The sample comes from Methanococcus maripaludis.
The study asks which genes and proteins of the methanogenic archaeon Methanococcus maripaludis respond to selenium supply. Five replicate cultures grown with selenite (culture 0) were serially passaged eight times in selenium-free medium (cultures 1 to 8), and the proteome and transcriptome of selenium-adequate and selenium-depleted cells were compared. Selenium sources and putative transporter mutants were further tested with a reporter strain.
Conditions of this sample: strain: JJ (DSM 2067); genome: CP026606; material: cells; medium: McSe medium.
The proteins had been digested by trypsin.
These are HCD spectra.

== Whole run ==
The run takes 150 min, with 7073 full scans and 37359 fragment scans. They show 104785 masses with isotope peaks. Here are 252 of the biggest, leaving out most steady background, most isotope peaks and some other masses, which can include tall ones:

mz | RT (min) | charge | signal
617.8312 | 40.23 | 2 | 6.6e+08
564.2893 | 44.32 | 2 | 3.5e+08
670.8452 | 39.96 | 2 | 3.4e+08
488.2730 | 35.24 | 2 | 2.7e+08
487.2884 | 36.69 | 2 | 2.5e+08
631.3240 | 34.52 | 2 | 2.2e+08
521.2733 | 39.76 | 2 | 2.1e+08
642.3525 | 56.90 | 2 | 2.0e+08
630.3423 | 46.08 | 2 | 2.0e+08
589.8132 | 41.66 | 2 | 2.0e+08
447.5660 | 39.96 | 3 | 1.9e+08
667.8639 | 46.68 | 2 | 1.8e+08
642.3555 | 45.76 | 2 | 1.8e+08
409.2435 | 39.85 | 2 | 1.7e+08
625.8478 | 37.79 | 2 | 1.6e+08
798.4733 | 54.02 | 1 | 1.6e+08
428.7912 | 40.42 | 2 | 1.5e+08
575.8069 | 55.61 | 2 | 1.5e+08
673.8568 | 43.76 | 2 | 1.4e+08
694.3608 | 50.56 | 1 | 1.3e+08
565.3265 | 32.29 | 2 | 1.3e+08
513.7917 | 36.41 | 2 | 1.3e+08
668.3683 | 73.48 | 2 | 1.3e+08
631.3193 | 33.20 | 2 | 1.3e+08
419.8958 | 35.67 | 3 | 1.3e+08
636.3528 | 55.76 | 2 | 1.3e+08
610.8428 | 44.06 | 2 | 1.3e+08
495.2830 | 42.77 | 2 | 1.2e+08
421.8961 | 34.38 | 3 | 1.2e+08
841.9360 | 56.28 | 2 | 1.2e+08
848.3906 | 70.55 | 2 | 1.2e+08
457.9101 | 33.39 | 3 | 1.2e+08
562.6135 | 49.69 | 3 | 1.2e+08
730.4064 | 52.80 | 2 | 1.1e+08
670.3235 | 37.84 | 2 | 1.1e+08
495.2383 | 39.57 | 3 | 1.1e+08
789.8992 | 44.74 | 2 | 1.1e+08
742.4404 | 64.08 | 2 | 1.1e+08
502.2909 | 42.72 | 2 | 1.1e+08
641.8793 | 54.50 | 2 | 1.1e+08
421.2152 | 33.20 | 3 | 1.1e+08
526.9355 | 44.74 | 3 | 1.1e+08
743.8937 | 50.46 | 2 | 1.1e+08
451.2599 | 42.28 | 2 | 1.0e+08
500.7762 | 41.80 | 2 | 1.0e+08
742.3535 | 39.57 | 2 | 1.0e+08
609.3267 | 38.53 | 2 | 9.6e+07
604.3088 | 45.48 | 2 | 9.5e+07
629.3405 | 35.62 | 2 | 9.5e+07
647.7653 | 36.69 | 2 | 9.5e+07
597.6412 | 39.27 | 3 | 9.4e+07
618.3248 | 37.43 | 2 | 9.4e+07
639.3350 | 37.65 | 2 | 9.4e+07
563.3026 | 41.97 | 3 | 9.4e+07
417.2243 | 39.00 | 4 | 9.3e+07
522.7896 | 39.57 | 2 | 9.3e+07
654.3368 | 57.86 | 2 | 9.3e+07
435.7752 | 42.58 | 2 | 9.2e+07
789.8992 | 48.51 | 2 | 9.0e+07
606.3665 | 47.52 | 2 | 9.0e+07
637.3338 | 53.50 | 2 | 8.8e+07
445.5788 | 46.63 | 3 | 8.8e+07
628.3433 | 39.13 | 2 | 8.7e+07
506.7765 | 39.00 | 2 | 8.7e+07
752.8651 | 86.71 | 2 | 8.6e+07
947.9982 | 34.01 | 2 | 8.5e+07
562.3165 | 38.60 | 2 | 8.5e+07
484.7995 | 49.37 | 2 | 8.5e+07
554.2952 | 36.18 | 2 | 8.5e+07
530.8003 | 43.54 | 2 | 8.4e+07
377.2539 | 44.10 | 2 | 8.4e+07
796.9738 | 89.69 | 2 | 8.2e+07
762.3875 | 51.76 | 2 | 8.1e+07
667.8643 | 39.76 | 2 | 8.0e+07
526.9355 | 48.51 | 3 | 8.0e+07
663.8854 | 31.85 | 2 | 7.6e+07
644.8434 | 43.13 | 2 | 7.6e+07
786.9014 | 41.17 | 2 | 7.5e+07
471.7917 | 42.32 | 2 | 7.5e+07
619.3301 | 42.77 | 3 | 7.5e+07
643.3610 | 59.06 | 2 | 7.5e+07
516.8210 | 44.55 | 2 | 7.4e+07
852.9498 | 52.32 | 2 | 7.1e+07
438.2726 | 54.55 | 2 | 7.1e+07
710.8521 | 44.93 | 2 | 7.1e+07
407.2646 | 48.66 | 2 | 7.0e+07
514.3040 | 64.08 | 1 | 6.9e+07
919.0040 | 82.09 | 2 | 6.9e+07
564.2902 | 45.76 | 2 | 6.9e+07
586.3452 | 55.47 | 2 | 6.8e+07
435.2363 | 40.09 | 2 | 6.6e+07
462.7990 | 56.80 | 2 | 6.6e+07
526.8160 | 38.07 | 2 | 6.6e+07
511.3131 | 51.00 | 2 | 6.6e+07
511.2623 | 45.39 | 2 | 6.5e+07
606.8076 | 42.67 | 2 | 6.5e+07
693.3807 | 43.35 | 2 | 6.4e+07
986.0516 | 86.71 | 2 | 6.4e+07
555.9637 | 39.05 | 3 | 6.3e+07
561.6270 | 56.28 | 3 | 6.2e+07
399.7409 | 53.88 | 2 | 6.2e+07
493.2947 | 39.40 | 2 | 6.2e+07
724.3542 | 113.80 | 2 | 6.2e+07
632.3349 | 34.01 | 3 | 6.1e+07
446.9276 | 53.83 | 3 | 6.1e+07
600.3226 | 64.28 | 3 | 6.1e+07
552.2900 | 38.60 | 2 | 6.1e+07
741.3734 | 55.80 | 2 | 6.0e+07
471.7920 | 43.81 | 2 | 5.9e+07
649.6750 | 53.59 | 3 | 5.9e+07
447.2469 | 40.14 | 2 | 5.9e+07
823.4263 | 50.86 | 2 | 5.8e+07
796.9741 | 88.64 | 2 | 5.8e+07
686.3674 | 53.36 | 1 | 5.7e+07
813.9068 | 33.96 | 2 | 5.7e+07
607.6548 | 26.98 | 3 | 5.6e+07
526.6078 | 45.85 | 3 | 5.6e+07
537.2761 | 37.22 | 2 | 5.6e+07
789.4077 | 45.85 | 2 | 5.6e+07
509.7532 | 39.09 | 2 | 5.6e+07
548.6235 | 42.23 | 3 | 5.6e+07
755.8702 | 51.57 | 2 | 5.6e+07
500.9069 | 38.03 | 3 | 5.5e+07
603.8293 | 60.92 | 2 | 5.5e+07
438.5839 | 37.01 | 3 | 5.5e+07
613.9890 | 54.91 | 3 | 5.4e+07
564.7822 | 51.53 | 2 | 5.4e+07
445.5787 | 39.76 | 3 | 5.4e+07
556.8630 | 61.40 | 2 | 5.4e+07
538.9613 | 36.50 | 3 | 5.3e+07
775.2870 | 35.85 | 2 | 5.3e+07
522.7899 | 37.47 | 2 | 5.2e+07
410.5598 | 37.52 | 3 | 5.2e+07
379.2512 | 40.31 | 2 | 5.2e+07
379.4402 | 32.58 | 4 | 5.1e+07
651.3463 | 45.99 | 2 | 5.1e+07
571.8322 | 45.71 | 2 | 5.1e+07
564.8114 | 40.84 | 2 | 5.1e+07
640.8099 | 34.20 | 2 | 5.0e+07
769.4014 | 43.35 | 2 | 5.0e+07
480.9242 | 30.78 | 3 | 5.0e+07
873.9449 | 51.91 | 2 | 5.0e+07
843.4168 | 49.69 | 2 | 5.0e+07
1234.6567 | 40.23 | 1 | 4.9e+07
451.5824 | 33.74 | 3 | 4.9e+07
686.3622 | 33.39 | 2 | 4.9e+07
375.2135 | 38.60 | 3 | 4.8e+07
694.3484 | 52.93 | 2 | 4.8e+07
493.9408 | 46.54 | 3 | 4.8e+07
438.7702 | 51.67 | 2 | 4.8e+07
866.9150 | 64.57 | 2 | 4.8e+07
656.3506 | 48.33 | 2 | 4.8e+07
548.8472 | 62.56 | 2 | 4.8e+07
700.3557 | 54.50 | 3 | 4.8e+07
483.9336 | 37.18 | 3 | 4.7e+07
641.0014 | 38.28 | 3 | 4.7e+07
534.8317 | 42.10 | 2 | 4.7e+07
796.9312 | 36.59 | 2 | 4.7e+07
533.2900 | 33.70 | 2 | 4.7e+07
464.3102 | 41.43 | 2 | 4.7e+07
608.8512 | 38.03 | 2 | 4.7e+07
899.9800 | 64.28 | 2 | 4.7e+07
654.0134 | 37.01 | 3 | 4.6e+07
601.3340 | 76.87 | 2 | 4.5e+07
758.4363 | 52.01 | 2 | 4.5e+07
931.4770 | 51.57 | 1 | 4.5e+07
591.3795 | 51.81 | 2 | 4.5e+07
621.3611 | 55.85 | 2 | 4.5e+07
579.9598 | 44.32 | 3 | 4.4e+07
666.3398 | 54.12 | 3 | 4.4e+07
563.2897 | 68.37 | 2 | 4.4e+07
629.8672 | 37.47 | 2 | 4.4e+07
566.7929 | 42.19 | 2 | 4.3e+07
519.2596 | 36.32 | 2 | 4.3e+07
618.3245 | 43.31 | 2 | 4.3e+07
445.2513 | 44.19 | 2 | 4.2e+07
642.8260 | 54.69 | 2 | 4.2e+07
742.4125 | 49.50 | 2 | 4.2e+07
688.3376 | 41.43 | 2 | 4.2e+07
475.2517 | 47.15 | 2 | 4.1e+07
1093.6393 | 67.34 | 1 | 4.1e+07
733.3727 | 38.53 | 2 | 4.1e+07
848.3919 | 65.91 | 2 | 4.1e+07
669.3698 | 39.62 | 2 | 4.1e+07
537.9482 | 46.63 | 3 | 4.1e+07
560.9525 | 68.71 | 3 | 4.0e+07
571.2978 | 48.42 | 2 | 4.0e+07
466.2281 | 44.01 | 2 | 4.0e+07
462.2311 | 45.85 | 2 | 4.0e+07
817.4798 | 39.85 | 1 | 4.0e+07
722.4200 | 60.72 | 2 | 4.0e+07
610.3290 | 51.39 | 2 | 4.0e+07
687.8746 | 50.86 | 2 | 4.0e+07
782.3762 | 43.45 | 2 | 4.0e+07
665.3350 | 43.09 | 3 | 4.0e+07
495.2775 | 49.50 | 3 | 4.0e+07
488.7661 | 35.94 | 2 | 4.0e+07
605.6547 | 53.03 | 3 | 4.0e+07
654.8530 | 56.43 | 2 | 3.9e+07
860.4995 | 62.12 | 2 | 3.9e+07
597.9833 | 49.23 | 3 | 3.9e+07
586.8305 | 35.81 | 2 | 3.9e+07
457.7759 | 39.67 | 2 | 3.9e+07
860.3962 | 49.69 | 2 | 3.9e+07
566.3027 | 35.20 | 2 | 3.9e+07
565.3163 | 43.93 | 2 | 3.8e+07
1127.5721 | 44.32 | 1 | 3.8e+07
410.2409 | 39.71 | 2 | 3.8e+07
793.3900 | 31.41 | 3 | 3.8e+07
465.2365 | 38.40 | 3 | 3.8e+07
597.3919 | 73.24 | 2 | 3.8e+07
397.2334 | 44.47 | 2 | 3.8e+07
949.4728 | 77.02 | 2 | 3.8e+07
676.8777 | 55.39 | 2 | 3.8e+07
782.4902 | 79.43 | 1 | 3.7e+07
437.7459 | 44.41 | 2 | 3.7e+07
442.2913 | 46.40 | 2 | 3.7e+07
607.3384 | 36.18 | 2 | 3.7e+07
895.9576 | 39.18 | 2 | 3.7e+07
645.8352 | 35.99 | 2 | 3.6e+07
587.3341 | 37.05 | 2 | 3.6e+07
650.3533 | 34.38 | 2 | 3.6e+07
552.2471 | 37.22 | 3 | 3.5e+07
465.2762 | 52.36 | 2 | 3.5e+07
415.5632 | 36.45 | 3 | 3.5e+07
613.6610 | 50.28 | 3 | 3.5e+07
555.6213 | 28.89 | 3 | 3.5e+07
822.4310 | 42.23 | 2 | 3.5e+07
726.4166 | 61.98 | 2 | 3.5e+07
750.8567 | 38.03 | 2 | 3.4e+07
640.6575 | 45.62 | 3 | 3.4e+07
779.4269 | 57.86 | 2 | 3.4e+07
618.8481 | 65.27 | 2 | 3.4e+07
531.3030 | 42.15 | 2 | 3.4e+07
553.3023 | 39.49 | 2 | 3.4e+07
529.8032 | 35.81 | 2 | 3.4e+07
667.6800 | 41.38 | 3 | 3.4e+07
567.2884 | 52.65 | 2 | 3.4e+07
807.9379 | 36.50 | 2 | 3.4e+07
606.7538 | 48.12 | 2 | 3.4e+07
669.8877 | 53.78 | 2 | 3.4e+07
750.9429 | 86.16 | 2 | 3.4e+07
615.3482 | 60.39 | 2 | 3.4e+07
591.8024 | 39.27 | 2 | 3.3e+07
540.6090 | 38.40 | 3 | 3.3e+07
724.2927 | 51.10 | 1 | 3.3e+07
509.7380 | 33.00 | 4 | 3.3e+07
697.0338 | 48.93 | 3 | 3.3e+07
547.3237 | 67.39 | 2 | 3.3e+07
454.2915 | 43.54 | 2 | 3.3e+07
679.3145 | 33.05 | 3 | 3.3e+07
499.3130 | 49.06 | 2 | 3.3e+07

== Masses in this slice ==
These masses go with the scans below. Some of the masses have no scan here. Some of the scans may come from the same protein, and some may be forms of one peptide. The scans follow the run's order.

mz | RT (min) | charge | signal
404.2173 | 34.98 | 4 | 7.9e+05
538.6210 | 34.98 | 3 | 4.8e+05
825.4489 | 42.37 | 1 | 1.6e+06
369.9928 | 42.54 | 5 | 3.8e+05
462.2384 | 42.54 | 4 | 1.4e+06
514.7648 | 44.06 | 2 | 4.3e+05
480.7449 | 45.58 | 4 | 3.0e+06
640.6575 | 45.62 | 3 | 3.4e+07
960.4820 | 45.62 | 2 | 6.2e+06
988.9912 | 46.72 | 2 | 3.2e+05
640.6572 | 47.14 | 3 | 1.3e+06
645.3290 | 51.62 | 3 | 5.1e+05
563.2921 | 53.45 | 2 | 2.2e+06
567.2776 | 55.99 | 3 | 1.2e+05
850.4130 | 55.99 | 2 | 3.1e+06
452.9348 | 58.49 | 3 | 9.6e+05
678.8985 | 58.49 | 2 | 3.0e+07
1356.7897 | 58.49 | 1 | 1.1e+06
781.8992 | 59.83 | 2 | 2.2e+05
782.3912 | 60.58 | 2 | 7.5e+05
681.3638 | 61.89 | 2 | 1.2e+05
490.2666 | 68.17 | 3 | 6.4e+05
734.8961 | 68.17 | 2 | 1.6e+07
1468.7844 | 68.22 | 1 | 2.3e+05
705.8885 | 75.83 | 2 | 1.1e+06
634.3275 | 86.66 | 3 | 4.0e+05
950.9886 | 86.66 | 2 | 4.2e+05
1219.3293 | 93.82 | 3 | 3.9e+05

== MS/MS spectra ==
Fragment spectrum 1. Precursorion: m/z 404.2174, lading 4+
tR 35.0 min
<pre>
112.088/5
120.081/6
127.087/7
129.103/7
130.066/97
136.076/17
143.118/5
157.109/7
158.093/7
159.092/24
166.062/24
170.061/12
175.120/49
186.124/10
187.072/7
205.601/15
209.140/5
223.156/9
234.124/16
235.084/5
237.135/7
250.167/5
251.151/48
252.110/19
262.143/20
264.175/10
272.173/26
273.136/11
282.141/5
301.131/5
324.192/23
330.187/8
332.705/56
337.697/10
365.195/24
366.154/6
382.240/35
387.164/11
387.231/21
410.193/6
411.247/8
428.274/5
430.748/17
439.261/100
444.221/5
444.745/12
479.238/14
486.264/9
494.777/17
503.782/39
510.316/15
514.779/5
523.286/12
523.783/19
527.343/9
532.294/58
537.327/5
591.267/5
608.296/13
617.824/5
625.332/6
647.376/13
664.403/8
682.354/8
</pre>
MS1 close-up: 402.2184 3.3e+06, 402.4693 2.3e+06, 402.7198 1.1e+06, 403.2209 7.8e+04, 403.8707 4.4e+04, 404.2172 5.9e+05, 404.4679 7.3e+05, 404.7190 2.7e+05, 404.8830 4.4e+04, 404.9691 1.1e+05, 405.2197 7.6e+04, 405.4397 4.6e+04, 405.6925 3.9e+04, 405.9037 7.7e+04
Proposed sequence: IHNWGENVHVRPR
Match probability: 99%
Peak labels:
112.088	Imm-R-NH3
157.109	y1-H2O
158.093	y1-NH3
159.092	Imm-W
175.120	y1
187.072	GE internal
209.140	VH-CO internal
223.156	a2
237.135	VH internal
251.151	b2
252.110	HN internal
264.175	y4(2+)
272.173	y2
273.136	NW-CO internal
301.131	NW internal
324.192	y5-NH3(2+)
332.705	y5(2+)
365.195	b3
382.240	y6(2+)
411.247	y3-NH3
428.274	y3
430.748	y7-NH3(2+)
439.261	y7(2+)
494.777	y8-H2O(2+)
503.782	y8(2+)
510.316	y4-NH3
523.286	y9-H2O(2+)
523.783	y9-NH3(2+)
527.343	y4
532.294	y9(2+)
591.267	b5-NH3
608.296	b5
625.332	y10(2+)
647.376	y5-NH3
664.403	y5
682.354	y11(2+)

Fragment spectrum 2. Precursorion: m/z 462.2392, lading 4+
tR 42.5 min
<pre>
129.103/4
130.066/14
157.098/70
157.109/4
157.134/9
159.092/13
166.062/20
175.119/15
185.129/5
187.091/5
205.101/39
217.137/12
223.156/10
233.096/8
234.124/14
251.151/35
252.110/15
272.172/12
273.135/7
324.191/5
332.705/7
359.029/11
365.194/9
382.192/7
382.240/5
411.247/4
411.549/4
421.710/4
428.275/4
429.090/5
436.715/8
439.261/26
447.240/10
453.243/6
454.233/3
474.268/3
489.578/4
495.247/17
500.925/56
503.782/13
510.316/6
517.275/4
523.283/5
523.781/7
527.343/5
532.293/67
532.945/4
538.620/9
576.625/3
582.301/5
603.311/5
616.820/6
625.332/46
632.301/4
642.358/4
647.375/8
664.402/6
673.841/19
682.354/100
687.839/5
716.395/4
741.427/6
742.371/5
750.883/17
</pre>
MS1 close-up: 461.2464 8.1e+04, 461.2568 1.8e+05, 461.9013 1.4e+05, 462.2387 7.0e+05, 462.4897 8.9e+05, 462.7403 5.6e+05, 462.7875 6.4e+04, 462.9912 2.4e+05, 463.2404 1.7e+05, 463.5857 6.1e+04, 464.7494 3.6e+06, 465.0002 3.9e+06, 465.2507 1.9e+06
Against scan 1, the neutral mass is about 232.09 Da heavier. Shared peaks include scan 1's y5, y5(2+), y6(2+), y7(2+), y8(2+), y9(2+), y10(2+) and y11(2+).
Proposed sequence: TMIHNWGENVHVRPR
Match probability: 99%
Peak labels:
157.109	y1-H2O
159.092	Imm-W
175.119	y1
205.101	a2
223.156	IH-CO internal
233.096	b2
251.151	IH internal
252.110	HN internal
272.172	y2
324.191	y5-NH3(2+)
332.705	y5(2+)
365.194	IHN internal
382.192	MIH internal
382.240	y6(2+)
411.247	y3-NH3
428.275	y3
439.261	y7(2+)
500.925	y12(3+)
503.782	y8(2+)
510.316	y4-NH3
523.283	y9-H2O(2+)
523.781	y9-NH3(2+)
527.343	y4
532.293	y9(2+)
538.620	y13(3+)
582.301	y14(3+)
616.820	y10-NH3(2+)
625.332	y10(2+)
647.375	y5-NH3
664.402	y5
673.841	y11-NH3(2+)
682.354	y11(2+)
742.371	y12-NH3(2+)
750.883	y12(2+)

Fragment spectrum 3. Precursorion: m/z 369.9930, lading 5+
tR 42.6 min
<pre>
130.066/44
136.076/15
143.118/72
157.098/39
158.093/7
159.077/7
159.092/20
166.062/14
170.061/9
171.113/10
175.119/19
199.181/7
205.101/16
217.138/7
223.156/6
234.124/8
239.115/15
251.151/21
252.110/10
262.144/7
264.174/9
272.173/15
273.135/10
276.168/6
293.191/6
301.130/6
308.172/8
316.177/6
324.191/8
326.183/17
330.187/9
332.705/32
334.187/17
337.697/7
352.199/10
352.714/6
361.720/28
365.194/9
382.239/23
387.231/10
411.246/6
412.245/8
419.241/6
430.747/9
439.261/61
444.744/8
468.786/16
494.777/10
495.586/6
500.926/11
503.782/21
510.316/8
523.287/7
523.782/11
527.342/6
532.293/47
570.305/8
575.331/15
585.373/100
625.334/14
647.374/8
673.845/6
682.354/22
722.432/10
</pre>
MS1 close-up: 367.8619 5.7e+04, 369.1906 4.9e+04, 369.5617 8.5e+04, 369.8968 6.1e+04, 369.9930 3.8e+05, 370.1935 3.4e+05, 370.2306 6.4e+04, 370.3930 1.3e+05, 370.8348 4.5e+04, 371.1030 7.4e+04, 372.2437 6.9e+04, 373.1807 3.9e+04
The same neutral mass as scan 2, at another charge and at about the same time. Shared peaks include scan 2's y5(2+), y6(2+), y7(2+), y8(2+), y9(2+), y10(2+), y11(2+) and y12(3+).
Proposed sequence: TMIHNWGENVHVRPR
Match probability: 99%
Peak labels:
158.093	y1-NH3
159.092	Imm-W
175.119	y1
205.101	a2
264.174	y4(2+)
272.173	y2
324.191	y5-NH3(2+)
332.705	y5(2+)
365.194	IHN internal
382.239	y6(2+)
411.246	y3-NH3
430.747	y7-NH3(2+)
439.261	y7(2+)
494.777	y8-H2O(2+)
500.926	y12(3+)
503.782	y8(2+)
510.316	y4-NH3
523.287	y9-H2O(2+)
523.782	y9-NH3(2+)
527.342	y4
532.293	y9(2+)
625.334	y10(2+)
647.374	y5-NH3
673.845	y11-NH3(2+)
682.354	y11(2+)

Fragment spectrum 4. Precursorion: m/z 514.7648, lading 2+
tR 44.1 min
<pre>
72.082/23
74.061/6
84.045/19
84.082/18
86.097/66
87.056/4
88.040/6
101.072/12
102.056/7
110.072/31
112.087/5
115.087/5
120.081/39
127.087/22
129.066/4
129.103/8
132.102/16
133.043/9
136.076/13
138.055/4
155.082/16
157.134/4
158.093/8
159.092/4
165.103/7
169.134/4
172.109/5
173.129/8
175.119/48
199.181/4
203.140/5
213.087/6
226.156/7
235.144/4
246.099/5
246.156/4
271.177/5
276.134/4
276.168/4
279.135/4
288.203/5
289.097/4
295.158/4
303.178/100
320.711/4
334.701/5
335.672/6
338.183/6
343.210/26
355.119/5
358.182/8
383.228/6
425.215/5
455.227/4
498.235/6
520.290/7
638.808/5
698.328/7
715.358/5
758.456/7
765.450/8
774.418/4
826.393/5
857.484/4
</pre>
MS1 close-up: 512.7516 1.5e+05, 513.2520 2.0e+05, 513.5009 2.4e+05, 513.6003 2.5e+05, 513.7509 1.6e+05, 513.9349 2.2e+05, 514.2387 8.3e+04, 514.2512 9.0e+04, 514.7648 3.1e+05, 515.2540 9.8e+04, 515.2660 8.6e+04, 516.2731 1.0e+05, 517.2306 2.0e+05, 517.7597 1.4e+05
Proposed sequence: TVHSLC[+57.0215]QAL
Match probability: 70%
Peak labels:
72.082	Imm-V
74.061	a1
84.045	Imm-Q-NH3
86.097	Imm-L/I
101.072	Imm-Q
110.072	Imm-H
132.102	y1
133.043	Imm-C(cam)
173.129	a2
203.140	y2
338.183	b3
425.215	b4
520.290	b5-H2O
698.328	b6
826.393	b7

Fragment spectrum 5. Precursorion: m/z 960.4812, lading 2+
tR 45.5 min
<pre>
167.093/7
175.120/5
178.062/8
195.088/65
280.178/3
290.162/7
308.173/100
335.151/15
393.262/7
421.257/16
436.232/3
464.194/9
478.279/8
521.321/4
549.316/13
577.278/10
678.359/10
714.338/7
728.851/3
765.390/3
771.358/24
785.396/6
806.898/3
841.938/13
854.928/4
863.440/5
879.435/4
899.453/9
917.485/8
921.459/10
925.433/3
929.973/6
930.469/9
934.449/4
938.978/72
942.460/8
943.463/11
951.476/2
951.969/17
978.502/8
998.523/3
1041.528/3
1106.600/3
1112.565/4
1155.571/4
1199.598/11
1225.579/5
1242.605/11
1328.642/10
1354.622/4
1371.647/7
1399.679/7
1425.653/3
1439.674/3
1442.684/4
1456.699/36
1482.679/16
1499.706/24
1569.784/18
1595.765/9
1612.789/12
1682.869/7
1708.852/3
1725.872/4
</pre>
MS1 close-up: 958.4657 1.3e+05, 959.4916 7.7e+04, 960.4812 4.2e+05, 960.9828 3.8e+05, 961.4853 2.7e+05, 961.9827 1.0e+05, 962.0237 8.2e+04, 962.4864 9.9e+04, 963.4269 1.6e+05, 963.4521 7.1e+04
Proposed sequence: GHLIGAESNVK[+43.0058]GHLEC[+57.0215]R
Match probability: 90%
Peak labels:
167.093	a2
175.120	y1
195.088	b2
280.178	a3
290.162	b3-H2O
308.173	b3
335.151	y2
393.262	a4
421.257	b4
464.194	y3
478.279	b5
521.321	a6
549.316	b6
577.278	y4
678.359	b7
714.338	y5
765.390	b8
771.358	y6
806.898	y14(2+)
854.928	y15-NH3(2+)
863.440	y15(2+)
879.435	b9
925.433	y7-NH3
942.460	y7
951.476	parent-H2O(2+)
951.969	parent-NH3(2+)
978.502	b10
1041.528	y8
1155.571	y9
1225.579	y10-NH3
1242.605	y10
1354.622	y11-NH3
1371.647	y11
1425.653	y12-NH3
1442.684	y12
1482.679	y13-NH3
1499.706	y13
1595.765	y14-NH3
1612.789	y14
1708.852	y15-NH3
1725.872	y15

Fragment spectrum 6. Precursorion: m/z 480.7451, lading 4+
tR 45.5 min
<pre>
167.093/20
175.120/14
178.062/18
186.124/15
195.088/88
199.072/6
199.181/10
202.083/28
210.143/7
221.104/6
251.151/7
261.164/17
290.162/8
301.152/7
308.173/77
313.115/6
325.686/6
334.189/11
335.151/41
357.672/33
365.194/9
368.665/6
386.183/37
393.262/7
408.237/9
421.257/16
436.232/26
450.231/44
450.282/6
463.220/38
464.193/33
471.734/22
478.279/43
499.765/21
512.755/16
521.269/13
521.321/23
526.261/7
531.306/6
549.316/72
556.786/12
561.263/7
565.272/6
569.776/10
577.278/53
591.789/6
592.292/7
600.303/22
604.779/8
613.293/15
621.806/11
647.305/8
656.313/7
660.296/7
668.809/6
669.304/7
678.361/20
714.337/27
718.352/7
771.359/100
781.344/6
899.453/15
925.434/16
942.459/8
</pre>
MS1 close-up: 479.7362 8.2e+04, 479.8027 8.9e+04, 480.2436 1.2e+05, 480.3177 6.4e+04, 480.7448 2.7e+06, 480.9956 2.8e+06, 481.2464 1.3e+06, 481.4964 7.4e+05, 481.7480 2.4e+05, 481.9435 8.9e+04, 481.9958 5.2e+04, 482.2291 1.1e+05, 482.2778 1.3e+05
Same neutral mass as scan 5, at another charge and at about the same time. Recurring here: scan 5's b7, y1, y2, y3, y4, y5, y6 and y7.
Proposed sequence: GHLIGAESNVK[+43.0058]GHLEC[+57.0215]R
Match probability: 75%
Peak labels:
167.093	a2
175.120	y1
195.088	b2
202.083	SN internal
251.151	HL internal
290.162	b3-H2O
301.152	SNV internal
308.173	b3
335.151	y2
357.672	y5(2+)
386.183	y6(2+)
393.262	a4
421.257	b4
450.282	a5
463.220	y7-NH3(2+)
464.193	y3
471.734	y7(2+)
478.279	b5
512.755	y8-NH3(2+)
521.269	y8(2+)
521.321	a6
531.306	b6-H2O
549.316	b6
569.776	y9-NH3(2+)
577.278	y4
613.293	y10-NH3(2+)
621.806	y10(2+)
678.361	b7
714.337	y5
771.359	y6
925.434	y7-NH3
942.459	y7

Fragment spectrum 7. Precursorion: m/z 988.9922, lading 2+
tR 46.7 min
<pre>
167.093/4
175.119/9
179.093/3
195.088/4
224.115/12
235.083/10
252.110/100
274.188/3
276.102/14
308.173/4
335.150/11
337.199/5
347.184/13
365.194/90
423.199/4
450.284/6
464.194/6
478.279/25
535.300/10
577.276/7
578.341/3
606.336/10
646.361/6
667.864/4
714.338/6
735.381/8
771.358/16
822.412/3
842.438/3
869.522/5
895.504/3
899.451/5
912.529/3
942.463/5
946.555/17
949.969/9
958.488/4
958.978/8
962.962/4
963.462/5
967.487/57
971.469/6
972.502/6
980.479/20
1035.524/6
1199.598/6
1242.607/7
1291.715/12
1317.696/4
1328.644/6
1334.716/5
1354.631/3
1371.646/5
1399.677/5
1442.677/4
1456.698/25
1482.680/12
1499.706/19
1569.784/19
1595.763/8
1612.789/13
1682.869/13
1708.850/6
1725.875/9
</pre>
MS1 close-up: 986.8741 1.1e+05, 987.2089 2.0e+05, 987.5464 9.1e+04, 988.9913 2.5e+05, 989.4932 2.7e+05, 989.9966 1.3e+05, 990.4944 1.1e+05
Proposed sequence: none found

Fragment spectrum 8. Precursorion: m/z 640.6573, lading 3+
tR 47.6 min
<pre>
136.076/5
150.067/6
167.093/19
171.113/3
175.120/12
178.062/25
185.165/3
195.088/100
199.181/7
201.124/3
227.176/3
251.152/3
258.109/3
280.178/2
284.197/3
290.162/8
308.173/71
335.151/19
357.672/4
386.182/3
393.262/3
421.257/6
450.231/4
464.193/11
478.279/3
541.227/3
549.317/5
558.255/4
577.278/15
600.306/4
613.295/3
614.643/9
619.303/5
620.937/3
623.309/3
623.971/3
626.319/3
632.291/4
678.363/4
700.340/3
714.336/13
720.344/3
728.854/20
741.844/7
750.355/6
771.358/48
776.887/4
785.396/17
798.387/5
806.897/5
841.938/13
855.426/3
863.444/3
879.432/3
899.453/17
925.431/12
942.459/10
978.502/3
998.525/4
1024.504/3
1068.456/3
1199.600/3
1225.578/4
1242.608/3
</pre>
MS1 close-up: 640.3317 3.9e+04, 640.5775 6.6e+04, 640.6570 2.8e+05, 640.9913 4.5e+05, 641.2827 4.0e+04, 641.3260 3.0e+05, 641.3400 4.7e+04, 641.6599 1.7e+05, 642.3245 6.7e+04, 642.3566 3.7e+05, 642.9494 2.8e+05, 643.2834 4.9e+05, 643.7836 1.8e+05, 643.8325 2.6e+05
Same neutral mass as scan 5, at another charge, but 2 min later. The peaks in common include that scan's y3, y4, y5, y6, y7, y10, y14(2+) and y15(2+).
Proposed sequence: GHLIGAESNVK[+43.0058]GHLEC[+57.0215]R
Match probability: 90%
Peak labels:
167.093	a2
171.113	IG internal
175.120	y1
195.088	b2
199.181	LI-CO internal
227.176	LI internal
251.152	HL internal
258.109	GAE internal
280.178	a3
284.197	LIG internal
290.162	b3-H2O
308.173	b3
335.151	y2
357.672	y5(2+)
386.182	y6(2+)
393.262	a4
421.257	b4
464.193	y3
478.279	b5
549.317	b6
577.278	y4
613.295	y10-NH3(2+)
678.363	b7
714.336	y5
741.844	y13-NH3(2+)
750.355	y13(2+)
771.358	y6
798.387	y14-NH3(2+)
806.897	y14(2+)
863.444	y15(2+)
879.432	b9
925.431	y7-NH3
942.459	y7
978.502	b10
1024.504	y8-NH3
1225.578	y10-NH3
1242.608	y10

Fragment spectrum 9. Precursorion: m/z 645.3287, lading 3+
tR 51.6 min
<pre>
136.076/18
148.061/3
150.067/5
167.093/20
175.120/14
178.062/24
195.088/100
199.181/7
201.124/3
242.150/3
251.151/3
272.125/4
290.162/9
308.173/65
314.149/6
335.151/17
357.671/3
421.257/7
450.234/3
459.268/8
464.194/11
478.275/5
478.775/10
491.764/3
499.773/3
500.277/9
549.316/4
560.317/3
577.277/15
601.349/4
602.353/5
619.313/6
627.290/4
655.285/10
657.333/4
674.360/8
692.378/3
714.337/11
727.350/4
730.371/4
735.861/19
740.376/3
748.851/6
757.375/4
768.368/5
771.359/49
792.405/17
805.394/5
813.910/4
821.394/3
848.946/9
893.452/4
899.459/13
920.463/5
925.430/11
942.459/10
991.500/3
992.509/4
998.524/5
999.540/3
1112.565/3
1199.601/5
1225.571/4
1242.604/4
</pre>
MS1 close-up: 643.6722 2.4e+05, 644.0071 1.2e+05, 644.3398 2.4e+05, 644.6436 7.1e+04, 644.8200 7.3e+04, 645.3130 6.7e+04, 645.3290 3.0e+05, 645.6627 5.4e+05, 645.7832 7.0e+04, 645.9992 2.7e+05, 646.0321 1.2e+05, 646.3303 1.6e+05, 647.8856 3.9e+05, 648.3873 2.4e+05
Relative to scan 8, the neutral mass is about 14.01 Da heavier. The peaks in common include that scan's b6, y1, y2, y3, y4, y5, y5(2+) and y6. Shifted by that mass, divided by the ion's charge: that scan's y14(2+) to 813.910.
Proposed sequence: GHLIGAE[+57.0215]SNVKGHLEC[+57.0215]R
Match probability: 90%
Peak labels:
167.093	a2
175.120	y1
195.088	b2
242.150	IGA internal
251.151	HL internal
290.162	b3-H2O
308.173	b3
335.151	y2
357.671	y5(2+)
421.257	b4
450.234	y7(2+)
464.194	y3
478.275	b5
549.316	b6
577.277	y4
714.337	y5
748.851	y13-NH3(2+)
771.359	y6
805.394	y14-NH3(2+)
813.910	y14(2+)
899.459	y7
998.524	y8
1112.565	y9
1199.601	y10

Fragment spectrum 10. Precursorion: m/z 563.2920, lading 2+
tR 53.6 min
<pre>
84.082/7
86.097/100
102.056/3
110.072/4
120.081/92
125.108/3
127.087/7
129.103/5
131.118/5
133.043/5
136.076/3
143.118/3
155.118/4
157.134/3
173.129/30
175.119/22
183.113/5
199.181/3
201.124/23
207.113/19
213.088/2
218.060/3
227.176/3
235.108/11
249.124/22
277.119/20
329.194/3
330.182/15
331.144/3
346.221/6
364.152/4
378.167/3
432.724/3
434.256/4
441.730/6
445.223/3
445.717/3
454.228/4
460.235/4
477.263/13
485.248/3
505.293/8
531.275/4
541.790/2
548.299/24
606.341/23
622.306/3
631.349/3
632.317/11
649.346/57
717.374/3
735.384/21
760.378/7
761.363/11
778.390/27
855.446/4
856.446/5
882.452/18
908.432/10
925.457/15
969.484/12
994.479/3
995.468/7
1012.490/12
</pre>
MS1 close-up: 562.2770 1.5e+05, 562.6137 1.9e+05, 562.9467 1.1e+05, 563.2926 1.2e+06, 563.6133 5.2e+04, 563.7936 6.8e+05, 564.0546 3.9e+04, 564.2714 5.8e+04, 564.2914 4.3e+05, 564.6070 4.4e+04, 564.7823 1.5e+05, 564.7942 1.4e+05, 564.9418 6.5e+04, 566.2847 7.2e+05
Proposed sequence: LSFETAMK[+43.0058]R
Match probability: 90%
Peak labels:
86.097	Imm-L/I
102.056	Imm-E
120.081	Imm-F
173.129	a2
175.119	y1
183.113	b2-H2O
201.124	b2
207.113	SF-CO internal
235.108	SF internal
249.124	FE-CO internal
277.119	FE internal
329.194	y2-NH3
330.182	b3-H2O
346.221	y2
364.152	SFE internal
378.167	FET internal
454.228	y7-H2O(2+)
460.235	y3-NH3
477.263	y3
531.275	y4-NH3
548.299	y4
632.317	y5-NH3
649.346	y5
760.378	y6-H2O
761.363	y6-NH3
778.390	y6
908.432	y7-NH3
925.457	y7
994.479	y8-H2O
995.468	y8-NH3
1012.490	y8

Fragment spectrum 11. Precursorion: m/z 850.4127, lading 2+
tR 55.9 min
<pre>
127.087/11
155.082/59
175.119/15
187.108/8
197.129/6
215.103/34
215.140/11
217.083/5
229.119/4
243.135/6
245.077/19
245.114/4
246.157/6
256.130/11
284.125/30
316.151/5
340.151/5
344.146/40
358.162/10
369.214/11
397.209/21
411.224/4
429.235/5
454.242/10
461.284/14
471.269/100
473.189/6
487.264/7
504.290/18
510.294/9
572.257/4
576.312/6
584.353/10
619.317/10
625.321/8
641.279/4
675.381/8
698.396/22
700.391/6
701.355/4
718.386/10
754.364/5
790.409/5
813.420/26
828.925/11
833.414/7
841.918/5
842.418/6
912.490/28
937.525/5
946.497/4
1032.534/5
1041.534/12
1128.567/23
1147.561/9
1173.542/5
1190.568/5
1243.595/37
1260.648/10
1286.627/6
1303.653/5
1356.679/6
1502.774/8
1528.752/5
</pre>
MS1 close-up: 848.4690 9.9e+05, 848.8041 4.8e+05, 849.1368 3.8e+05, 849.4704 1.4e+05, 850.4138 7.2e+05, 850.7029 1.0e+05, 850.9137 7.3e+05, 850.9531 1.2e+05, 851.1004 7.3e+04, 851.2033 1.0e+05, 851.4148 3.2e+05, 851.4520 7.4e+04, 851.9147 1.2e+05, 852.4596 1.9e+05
Proposed sequence: VDEIDSEVDNIPQAR
Match probability: 99%
Peak labels:
175.119	y1
187.108	a2
215.103	b2
215.140	EI-CO internal
217.083	SE internal
229.119	ID internal
243.135	EI internal
245.077	DE internal
246.157	y2
316.151	a3
340.151	DEI-H2O internal
344.146	b3
358.162	DEI internal
454.242	y4-NH3
471.269	y4
473.189	DEID internal
572.257	b5
584.353	y5
641.279	b6-H2O
698.396	y6
813.420	y7
912.490	y8
1041.534	y9
1128.567	y10
1243.595	y11
1356.679	y12

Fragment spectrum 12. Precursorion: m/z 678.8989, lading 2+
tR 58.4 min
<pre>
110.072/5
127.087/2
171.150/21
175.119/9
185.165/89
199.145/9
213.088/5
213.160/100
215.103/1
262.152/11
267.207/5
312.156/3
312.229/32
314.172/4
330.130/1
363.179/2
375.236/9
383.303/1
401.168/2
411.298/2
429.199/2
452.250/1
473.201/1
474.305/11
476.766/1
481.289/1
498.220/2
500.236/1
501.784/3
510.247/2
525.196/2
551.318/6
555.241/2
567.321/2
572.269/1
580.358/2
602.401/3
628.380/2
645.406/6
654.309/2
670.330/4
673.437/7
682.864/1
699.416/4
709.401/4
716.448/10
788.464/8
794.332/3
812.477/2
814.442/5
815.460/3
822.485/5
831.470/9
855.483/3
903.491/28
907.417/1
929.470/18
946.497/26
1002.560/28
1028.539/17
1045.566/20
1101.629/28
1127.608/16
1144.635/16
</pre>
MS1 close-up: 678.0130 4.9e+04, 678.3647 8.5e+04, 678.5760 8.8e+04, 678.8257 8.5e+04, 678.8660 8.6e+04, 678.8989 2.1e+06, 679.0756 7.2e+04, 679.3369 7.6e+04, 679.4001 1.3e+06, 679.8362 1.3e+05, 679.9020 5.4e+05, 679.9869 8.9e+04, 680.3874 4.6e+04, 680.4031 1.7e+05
Proposed sequence: VIVVDDAK[+43.0058]VISR
Match probability: 90%
Peak labels:
171.150	VV-CO internal
175.119	y1
185.165	a2
199.145	VV internal
213.160	b2
215.103	VD internal
262.152	y2
312.229	b3
314.172	VVD internal
330.130	VDD internal
375.236	y3
383.303	a4
401.168	VDDA internal
411.298	b4
429.199	VVDD internal
473.201	DDAK[+43.0058] internal
474.305	y4
628.380	y5-NH3
645.406	y5
699.416	y6-NH3
716.448	y6
814.442	y7-NH3
831.470	y7
929.470	y8-NH3
946.497	y8
1028.539	y9-NH3
1045.566	y9
1127.608	y10-NH3
1144.635	y10

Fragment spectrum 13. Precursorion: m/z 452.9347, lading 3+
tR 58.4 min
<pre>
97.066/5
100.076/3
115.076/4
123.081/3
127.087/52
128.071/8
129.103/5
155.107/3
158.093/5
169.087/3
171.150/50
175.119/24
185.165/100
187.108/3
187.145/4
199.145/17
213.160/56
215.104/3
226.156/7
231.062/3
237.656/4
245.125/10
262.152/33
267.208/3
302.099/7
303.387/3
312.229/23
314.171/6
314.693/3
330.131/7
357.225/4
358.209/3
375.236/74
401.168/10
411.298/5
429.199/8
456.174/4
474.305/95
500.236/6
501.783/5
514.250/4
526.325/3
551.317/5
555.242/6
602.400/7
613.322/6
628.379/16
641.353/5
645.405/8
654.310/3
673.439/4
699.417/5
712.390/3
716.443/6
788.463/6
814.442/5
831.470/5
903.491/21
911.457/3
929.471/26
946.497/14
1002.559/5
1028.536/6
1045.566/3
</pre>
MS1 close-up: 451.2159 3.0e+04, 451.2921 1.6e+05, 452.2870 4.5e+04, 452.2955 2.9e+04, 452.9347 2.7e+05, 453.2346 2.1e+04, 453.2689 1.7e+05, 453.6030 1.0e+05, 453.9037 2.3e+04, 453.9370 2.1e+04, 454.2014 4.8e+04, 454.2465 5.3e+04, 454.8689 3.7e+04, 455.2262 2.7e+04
The same neutral mass as scan 12, at another charge and at about the same time. Shared peaks include that scan's y2, y3, y4, y5, y6, y7, y8 and y9.
Proposed sequence: VIVVDDAK[+43.0058]VISR
Match probability: 90%
Peak labels:
158.093	y1-NH3
171.150	VV-CO internal
175.119	y1
185.165	a2
187.108	VD-CO internal
199.145	VV internal
213.160	b2
215.104	VD internal
231.062	DD internal
237.656	y4(2+)
245.125	y2-NH3
262.152	y2
302.099	DDA internal
312.229	b3
314.171	VVD internal
314.693	y5-NH3(2+)
330.131	VDD internal
357.225	y3-H2O
358.209	y3-NH3
375.236	y3
401.168	VDDA internal
411.298	b4
429.199	VVDD internal
474.305	y4
526.325	b5
628.379	y5-NH3
641.353	b6
645.405	y5
699.417	y6-NH3
712.390	b7
716.443	y6
814.442	y7-NH3
831.470	y7
929.471	y8-NH3
946.497	y8
1028.536	y9-NH3
1045.566	y9

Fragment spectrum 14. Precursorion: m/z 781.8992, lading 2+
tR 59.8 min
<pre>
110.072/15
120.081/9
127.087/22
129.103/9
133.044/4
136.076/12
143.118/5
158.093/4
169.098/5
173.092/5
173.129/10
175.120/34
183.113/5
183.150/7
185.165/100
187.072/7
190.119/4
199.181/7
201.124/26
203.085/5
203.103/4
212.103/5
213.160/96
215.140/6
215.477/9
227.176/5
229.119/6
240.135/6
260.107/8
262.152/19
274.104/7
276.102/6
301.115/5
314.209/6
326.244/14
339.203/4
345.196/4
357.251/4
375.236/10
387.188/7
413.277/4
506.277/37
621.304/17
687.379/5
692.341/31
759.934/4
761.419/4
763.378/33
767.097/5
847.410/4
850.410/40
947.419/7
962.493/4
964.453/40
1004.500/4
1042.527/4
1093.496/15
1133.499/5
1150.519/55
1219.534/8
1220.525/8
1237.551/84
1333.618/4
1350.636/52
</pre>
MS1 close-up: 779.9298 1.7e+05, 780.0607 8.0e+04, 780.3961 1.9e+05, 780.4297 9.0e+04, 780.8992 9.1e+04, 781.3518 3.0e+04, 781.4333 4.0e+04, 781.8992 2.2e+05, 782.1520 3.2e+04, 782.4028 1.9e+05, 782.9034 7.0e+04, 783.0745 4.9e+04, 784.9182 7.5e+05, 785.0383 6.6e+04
Proposed sequence: VILSGENSAADMISR
Match probability: 99%
Peak labels:
158.093	y1-NH3
173.129	LS-CO internal
175.120	y1
183.113	LS-H2O internal
185.165	a2
187.072	GE internal
199.181	IL-CO internal
201.124	LS internal
213.160	b2
227.176	IL internal
262.152	y2
274.104	SGE internal
301.115	GEN internal
314.209	ILS internal
326.244	b3
375.236	y3
387.188	LSGE internal
413.277	b4
506.277	y4
621.304	y5
692.341	y6
763.378	y7
850.410	y8
947.419	y9-NH3
964.453	y9
1093.496	y10
1133.499	y11-NH3
1150.519	y11
1219.534	y12-H2O
1220.525	y12-NH3
1237.551	y12
1333.618	y13-NH3
1350.636	y13

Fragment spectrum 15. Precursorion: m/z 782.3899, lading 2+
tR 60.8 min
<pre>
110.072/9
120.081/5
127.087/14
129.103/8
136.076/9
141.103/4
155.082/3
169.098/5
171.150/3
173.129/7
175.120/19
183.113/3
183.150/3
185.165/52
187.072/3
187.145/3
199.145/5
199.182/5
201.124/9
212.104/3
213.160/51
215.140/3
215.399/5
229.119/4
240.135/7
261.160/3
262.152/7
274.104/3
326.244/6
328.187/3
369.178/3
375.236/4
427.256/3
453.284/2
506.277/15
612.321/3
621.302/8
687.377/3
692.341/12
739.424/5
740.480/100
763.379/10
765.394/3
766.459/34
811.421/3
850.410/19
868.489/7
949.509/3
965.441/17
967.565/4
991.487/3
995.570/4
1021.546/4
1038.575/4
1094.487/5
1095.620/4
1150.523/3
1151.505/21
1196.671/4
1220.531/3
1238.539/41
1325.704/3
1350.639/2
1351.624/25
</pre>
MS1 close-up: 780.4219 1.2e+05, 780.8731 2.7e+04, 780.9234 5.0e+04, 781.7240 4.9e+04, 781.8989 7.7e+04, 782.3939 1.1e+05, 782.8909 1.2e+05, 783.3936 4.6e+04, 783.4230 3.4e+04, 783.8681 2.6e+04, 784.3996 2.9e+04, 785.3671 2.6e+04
Relative to scan 14, the neutral mass is about 0.98 Da heavier. Recurring here: scan 14's y1, y2, y3, y4, y5, y6, y7 and y8. Moved by the same mass: that scan's y9 to 965.441, y10 to 1094.487, y11 to 1151.505, y12 to 1238.539, y13 to 1351.624.
Proposed sequence: VILSGEN[+0.9840]SAADMISR
Match probability: 99%
Peak labels:
173.129	LS-CO internal
175.120	y1
183.113	LS-H2O internal
185.165	a2
187.072	GE internal
201.124	LS internal
213.160	b2
262.152	y2
274.104	SGE internal
326.244	b3
375.236	y3
506.277	y4
621.302	y5
692.341	y6
763.379	y7
850.410	y8
965.441	y9
1094.487	y10
1151.505	y11
1220.531	y12-H2O
1238.539	y12
1351.624	y13

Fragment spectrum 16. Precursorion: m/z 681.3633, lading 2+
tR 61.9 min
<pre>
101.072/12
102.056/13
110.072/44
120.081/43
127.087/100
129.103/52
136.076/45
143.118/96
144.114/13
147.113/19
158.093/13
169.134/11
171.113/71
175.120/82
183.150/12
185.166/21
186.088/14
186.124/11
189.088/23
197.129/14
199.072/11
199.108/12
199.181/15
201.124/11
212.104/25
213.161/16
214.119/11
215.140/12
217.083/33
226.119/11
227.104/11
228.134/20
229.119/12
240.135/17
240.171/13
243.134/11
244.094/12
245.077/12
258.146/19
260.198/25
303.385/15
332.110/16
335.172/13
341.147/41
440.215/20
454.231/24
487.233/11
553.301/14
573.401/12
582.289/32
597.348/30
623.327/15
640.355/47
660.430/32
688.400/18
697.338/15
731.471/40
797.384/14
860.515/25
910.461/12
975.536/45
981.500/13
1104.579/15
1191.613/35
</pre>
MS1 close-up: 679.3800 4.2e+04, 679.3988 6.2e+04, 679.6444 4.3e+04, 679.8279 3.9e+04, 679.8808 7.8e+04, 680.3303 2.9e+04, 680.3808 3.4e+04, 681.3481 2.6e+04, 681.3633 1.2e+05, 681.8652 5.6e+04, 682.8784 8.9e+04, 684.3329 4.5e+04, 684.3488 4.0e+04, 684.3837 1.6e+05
Proposed sequence: GLSEDEASSLIIK
Match probability: 99%
Peak labels:
102.056	Imm-E
129.103	y1-H2O
143.118	a2
147.113	y1
171.113	b2
240.135	b3-H2O
258.146	b3
260.198	y2
332.110	SED internal
573.401	y5
660.430	y6
731.471	y7
860.515	y8
975.536	y9
1104.579	y10
1191.613	y11

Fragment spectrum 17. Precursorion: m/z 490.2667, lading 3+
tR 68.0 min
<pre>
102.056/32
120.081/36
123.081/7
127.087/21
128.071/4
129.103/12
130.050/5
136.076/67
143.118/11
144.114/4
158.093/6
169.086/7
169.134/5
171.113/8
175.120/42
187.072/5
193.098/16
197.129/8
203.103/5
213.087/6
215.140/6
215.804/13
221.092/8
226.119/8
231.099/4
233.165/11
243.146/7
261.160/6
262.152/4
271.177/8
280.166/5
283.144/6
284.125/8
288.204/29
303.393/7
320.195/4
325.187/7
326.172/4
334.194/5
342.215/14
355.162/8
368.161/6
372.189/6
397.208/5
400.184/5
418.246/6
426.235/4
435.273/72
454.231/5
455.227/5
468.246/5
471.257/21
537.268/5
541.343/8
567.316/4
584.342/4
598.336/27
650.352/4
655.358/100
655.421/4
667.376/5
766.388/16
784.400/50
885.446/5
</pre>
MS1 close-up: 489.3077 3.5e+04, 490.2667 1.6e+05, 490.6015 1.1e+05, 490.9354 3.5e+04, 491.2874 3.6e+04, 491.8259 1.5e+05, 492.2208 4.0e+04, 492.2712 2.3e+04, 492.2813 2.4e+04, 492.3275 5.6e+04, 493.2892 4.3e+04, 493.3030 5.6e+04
Proposed sequence: VAK[+43.0058]ELTEGYFIR
Match probability: 85%
Peak labels:
102.056	Imm-E
120.081	Imm-F
136.076	Imm-Y
143.118	a2
158.093	y1-NH3
171.113	b2
175.120	y1
187.072	EG internal
193.098	GY-CO internal
197.129	LT-H2O internal
203.103	TE-CO internal
213.087	TE-H2O internal
215.140	LT internal
221.092	GY internal
231.099	TE internal
233.165	FI-CO internal
243.146	AK[+43.0058] internal
261.160	FI internal
271.177	y2-NH3
288.204	y2
325.187	b3-NH3
334.194	b6-H2O(2+)
342.215	b3
368.161	GYF internal
372.189	AK[+43.0058]E internal
418.246	y3-NH3
435.273	y3
454.231	b4-NH3
471.257	b4
567.316	b5-NH3
584.342	b5
598.336	y4
655.358	y5
667.376	b6-H2O
766.388	y6-H2O
784.400	y6
885.446	y7

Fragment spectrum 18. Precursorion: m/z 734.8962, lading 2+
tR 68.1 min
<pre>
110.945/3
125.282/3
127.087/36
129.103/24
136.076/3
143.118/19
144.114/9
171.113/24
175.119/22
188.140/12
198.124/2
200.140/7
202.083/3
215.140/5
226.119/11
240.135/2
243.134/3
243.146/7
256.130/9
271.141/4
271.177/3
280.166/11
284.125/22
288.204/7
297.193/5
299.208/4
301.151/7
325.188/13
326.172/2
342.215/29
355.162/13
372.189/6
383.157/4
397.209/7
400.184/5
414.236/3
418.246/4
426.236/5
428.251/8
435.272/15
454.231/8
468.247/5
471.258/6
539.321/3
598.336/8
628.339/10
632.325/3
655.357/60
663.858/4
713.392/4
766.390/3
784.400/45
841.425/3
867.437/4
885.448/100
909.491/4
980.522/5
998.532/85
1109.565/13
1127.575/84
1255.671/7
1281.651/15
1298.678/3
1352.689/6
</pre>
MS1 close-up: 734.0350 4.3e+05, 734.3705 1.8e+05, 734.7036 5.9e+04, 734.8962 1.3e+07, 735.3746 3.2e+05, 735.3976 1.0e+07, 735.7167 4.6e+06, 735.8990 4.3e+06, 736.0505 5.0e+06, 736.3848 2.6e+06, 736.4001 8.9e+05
Same neutral mass as scan 17, at another charge and at about the same time. Shared peaks include scan 17's b4, y1, y2, y3, y4, y5, y6 and y7.
Proposed sequence: VAK[+43.0058]ELTEGYFIR
Match probability: 85%
Peak labels:
136.076	Imm-Y
143.118	a2
171.113	b2
175.119	y1
215.140	LT internal
243.134	EL internal
243.146	AK[+43.0058] internal
271.177	y2-NH3
288.204	y2
301.151	K[+43.0058]E internal
325.188	b3-NH3
342.215	b3
372.189	AK[+43.0058]E internal
414.236	K[+43.0058]EL internal
418.246	y3-NH3
435.272	y3
454.231	b4-NH3
471.258	b4
598.336	y4
655.357	y5
766.390	y6-H2O
784.400	y6
867.437	y7-H2O
885.448	y7
980.522	y8-H2O
998.532	y8
1109.565	y9-H2O
1127.575	y9
1281.651	y10-NH3
1298.678	y10
1352.689	y11-NH3

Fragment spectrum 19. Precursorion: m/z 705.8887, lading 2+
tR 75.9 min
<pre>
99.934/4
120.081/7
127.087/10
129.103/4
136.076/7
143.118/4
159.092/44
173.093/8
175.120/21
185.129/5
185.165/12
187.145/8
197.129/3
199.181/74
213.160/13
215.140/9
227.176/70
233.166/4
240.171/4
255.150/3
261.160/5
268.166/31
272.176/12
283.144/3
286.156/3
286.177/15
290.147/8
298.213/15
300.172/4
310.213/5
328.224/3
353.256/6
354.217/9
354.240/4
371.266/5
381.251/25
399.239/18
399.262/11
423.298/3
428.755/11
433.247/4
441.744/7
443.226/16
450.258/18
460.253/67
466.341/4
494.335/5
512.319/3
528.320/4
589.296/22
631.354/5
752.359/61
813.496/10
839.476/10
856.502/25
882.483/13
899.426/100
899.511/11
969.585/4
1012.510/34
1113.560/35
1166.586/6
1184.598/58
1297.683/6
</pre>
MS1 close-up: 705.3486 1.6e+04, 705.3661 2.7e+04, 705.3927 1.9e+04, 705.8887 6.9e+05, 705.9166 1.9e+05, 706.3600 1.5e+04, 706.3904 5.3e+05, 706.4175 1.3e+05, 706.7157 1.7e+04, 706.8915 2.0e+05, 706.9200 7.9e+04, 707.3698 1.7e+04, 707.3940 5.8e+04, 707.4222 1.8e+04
Proposed sequence: ILATLFYEPSTR
Match probability: 99%
Peak labels:
120.081	Imm-F
136.076	Imm-Y
173.093	AT internal
175.120	y1
185.129	LA internal
187.145	TL-CO internal
197.129	TL-H2O internal
199.181	a2
215.140	TL internal
227.176	b2
233.166	LF-CO internal
261.160	LF internal
268.166	LAT-H2O internal
286.177	LAT internal
298.213	b3
371.266	a4
381.251	b4-H2O
399.262	b4
433.247	ATLF internal
443.226	y4-NH3
460.253	y4
494.335	b5-H2O
589.296	y5
752.359	y6
899.426	y7
1012.510	y8
1113.560	y9
1166.586	y10-H2O
1184.598	y10
1297.683	y11

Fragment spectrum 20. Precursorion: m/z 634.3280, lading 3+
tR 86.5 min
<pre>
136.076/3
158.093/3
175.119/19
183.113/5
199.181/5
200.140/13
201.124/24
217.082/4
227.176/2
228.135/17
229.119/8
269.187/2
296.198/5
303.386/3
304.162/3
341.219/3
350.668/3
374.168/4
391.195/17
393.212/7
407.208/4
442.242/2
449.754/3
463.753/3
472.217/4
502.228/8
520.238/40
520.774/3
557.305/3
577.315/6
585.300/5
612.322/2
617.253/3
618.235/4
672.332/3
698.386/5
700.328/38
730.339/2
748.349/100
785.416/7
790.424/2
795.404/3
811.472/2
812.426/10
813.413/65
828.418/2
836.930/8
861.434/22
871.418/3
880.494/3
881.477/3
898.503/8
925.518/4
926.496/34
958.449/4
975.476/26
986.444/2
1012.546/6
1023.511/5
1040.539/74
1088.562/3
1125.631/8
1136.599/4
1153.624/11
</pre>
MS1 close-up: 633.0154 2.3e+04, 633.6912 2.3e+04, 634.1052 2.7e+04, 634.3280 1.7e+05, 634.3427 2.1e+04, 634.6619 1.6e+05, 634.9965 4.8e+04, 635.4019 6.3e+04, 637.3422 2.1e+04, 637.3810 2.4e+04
Proposed sequence: DIGREEILNILDESER
Match probability: 99%
Peak labels:
158.093	y1-NH3
175.119	y1
199.181	IL-CO internal
200.140	LN-CO internal
201.124	a2
217.082	ES internal
227.176	IL internal
228.135	LN internal
229.119	b2
304.162	y2
341.219	ILN internal
350.668	b6(2+)
374.168	y3-NH3
391.195	y3
407.208	b7(2+)
442.242	b4
463.753	b8(2+)
472.217	GREE internal
502.228	y4-H2O
520.238	y4
520.774	b9(2+)
577.315	b10(2+)
617.253	y5-H2O
618.235	y5-NH3
672.332	a6
700.328	b6
730.339	y6-H2O
748.349	y6
785.416	a7
795.404	b7-H2O
813.413	b7
828.418	y14-NH3(2+)
836.930	y14(2+)
861.434	y7
898.503	a8
926.496	b8
958.449	y8-NH3
975.476	y8
1012.546	a9
1023.511	b9-NH3
1040.539	b9
1088.562	y9
1125.631	a10
1136.599	b10-NH3
1153.624	b10

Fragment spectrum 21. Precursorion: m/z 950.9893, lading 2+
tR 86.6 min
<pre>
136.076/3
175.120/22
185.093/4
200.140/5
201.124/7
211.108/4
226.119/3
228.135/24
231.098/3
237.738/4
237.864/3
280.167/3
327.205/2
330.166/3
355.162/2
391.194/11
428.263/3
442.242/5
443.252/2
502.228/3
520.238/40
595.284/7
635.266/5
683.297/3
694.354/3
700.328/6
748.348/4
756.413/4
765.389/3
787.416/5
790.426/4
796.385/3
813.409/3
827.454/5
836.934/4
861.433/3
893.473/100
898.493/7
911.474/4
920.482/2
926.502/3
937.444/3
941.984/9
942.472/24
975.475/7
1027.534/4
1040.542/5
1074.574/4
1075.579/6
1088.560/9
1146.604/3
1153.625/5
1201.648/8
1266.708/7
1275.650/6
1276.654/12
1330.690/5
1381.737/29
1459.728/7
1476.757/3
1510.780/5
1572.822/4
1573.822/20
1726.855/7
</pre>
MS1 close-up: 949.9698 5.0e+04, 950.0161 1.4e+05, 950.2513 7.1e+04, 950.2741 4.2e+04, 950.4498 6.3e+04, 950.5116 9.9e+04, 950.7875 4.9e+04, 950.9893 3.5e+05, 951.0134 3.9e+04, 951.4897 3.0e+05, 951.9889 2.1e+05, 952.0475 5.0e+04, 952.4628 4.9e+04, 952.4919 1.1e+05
The same neutral mass as scan 20, in a different charge state and at about the same time. Shared peaks include that scan's y1, y3, y4, y6, y7, y8, y9 and y14(2+).
Proposed sequence: DIGREEILNILDESER
Match probability: 99%
Peak labels:
175.120	y1
200.140	LN-CO internal
201.124	a2
211.108	b2-H2O
228.135	LN internal
391.194	y3
442.242	b4
502.228	y4-H2O
520.238	y4
635.266	y5
683.297	b6-NH3
700.328	b6
748.348	y6
796.385	b7-NH3
813.409	b7
836.934	y14(2+)
861.433	y7
893.473	y15(2+)
926.502	b8
941.984	parent-H2O(2+)
942.472	parent-NH3(2+)
975.475	y8
1040.542	b9
1088.560	y9
1153.625	b10
1201.648	y10
1266.708	b11
1330.690	y11
1381.737	b12
1459.728	y12
1510.780	b13
1726.855	b15

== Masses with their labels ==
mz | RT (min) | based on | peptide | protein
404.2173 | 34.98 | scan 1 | IHNWGENVHVRPR | sufB
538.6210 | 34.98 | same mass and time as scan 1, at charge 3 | IHNWGENVHVRPR | sufB
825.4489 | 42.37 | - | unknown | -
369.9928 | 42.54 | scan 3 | TMIHNWGENVHVRPR | sufB
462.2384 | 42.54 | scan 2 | TMIHNWGENVHVRPR | sufB
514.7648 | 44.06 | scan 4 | TVHSLC[+57.0215]QAL (uncertain) | pyrB, if the peptide is right
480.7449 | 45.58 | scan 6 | GHLIGAESNVK[+43.0058]GHLEC[+57.0215]R (uncertain) | sufB, if the peptide is right
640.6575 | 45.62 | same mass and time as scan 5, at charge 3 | GHLIGAESNVK[+43.0058]GHLEC[+57.0215]R | sufB
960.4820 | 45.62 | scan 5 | GHLIGAESNVK[+43.0058]GHLEC[+57.0215]R | sufB
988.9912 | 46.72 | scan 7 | unknown | -
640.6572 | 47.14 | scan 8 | GHLIGAESNVK[+43.0058]GHLEC[+57.0215]R | sufB
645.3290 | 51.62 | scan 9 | GHLIGAE[+57.0215]SNVKGHLEC[+57.0215]R | sufB
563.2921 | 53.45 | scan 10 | LSFETAMK[+43.0058]R | pyrB
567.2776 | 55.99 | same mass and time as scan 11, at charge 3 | VDEIDSEVDNIPQAR | pyrB
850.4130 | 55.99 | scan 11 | VDEIDSEVDNIPQAR | pyrB
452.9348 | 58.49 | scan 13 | VIVVDDAK[+43.0058]VISR | sufB
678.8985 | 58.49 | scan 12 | VIVVDDAK[+43.0058]VISR | sufB
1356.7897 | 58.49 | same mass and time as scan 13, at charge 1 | VIVVDDAK[+43.0058]VISR | sufB
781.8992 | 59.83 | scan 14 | VILSGENSAADMISR | sufB
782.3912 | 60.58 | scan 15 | VILSGEN[+0.9840]SAADMISR | sufB
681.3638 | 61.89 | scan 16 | GLSEDEASSLIIK | sufB
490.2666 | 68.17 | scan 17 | VAK[+43.0058]ELTEGYFIR | sufB
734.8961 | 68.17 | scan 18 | VAK[+43.0058]ELTEGYFIR | sufB
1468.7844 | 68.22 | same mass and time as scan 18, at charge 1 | VAK[+43.0058]ELTEGYFIR | sufB
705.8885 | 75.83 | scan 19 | ILATLFYEPSTR | pyrB
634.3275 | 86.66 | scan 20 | DIGREEILNILDESER | pyrB
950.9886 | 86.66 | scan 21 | DIGREEILNILDESER | pyrB
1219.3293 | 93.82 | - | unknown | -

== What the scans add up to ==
- Scans 1, 2, 3, 5, 8, 9, 12, 13, 14, 15, 16, 17 and 18: 7 peptides of FeS cluster assembly protein SufB (sufB, A0A2L1CCF2). These scans cover residues 121-132, 204-218, 277-320 and 366-378 of its 408 residues. Scan 6 may belong here too.
- Scans 10, 11, 19, 20 and 21: 4 peptides of Aspartate carbamoyltransferase catalytic subunit (pyrB, Q6LWQ0). These scans cover residues 9-24, 42-53, 56-64 and 263-277 of its 302 residues. Scan 4 may belong here too.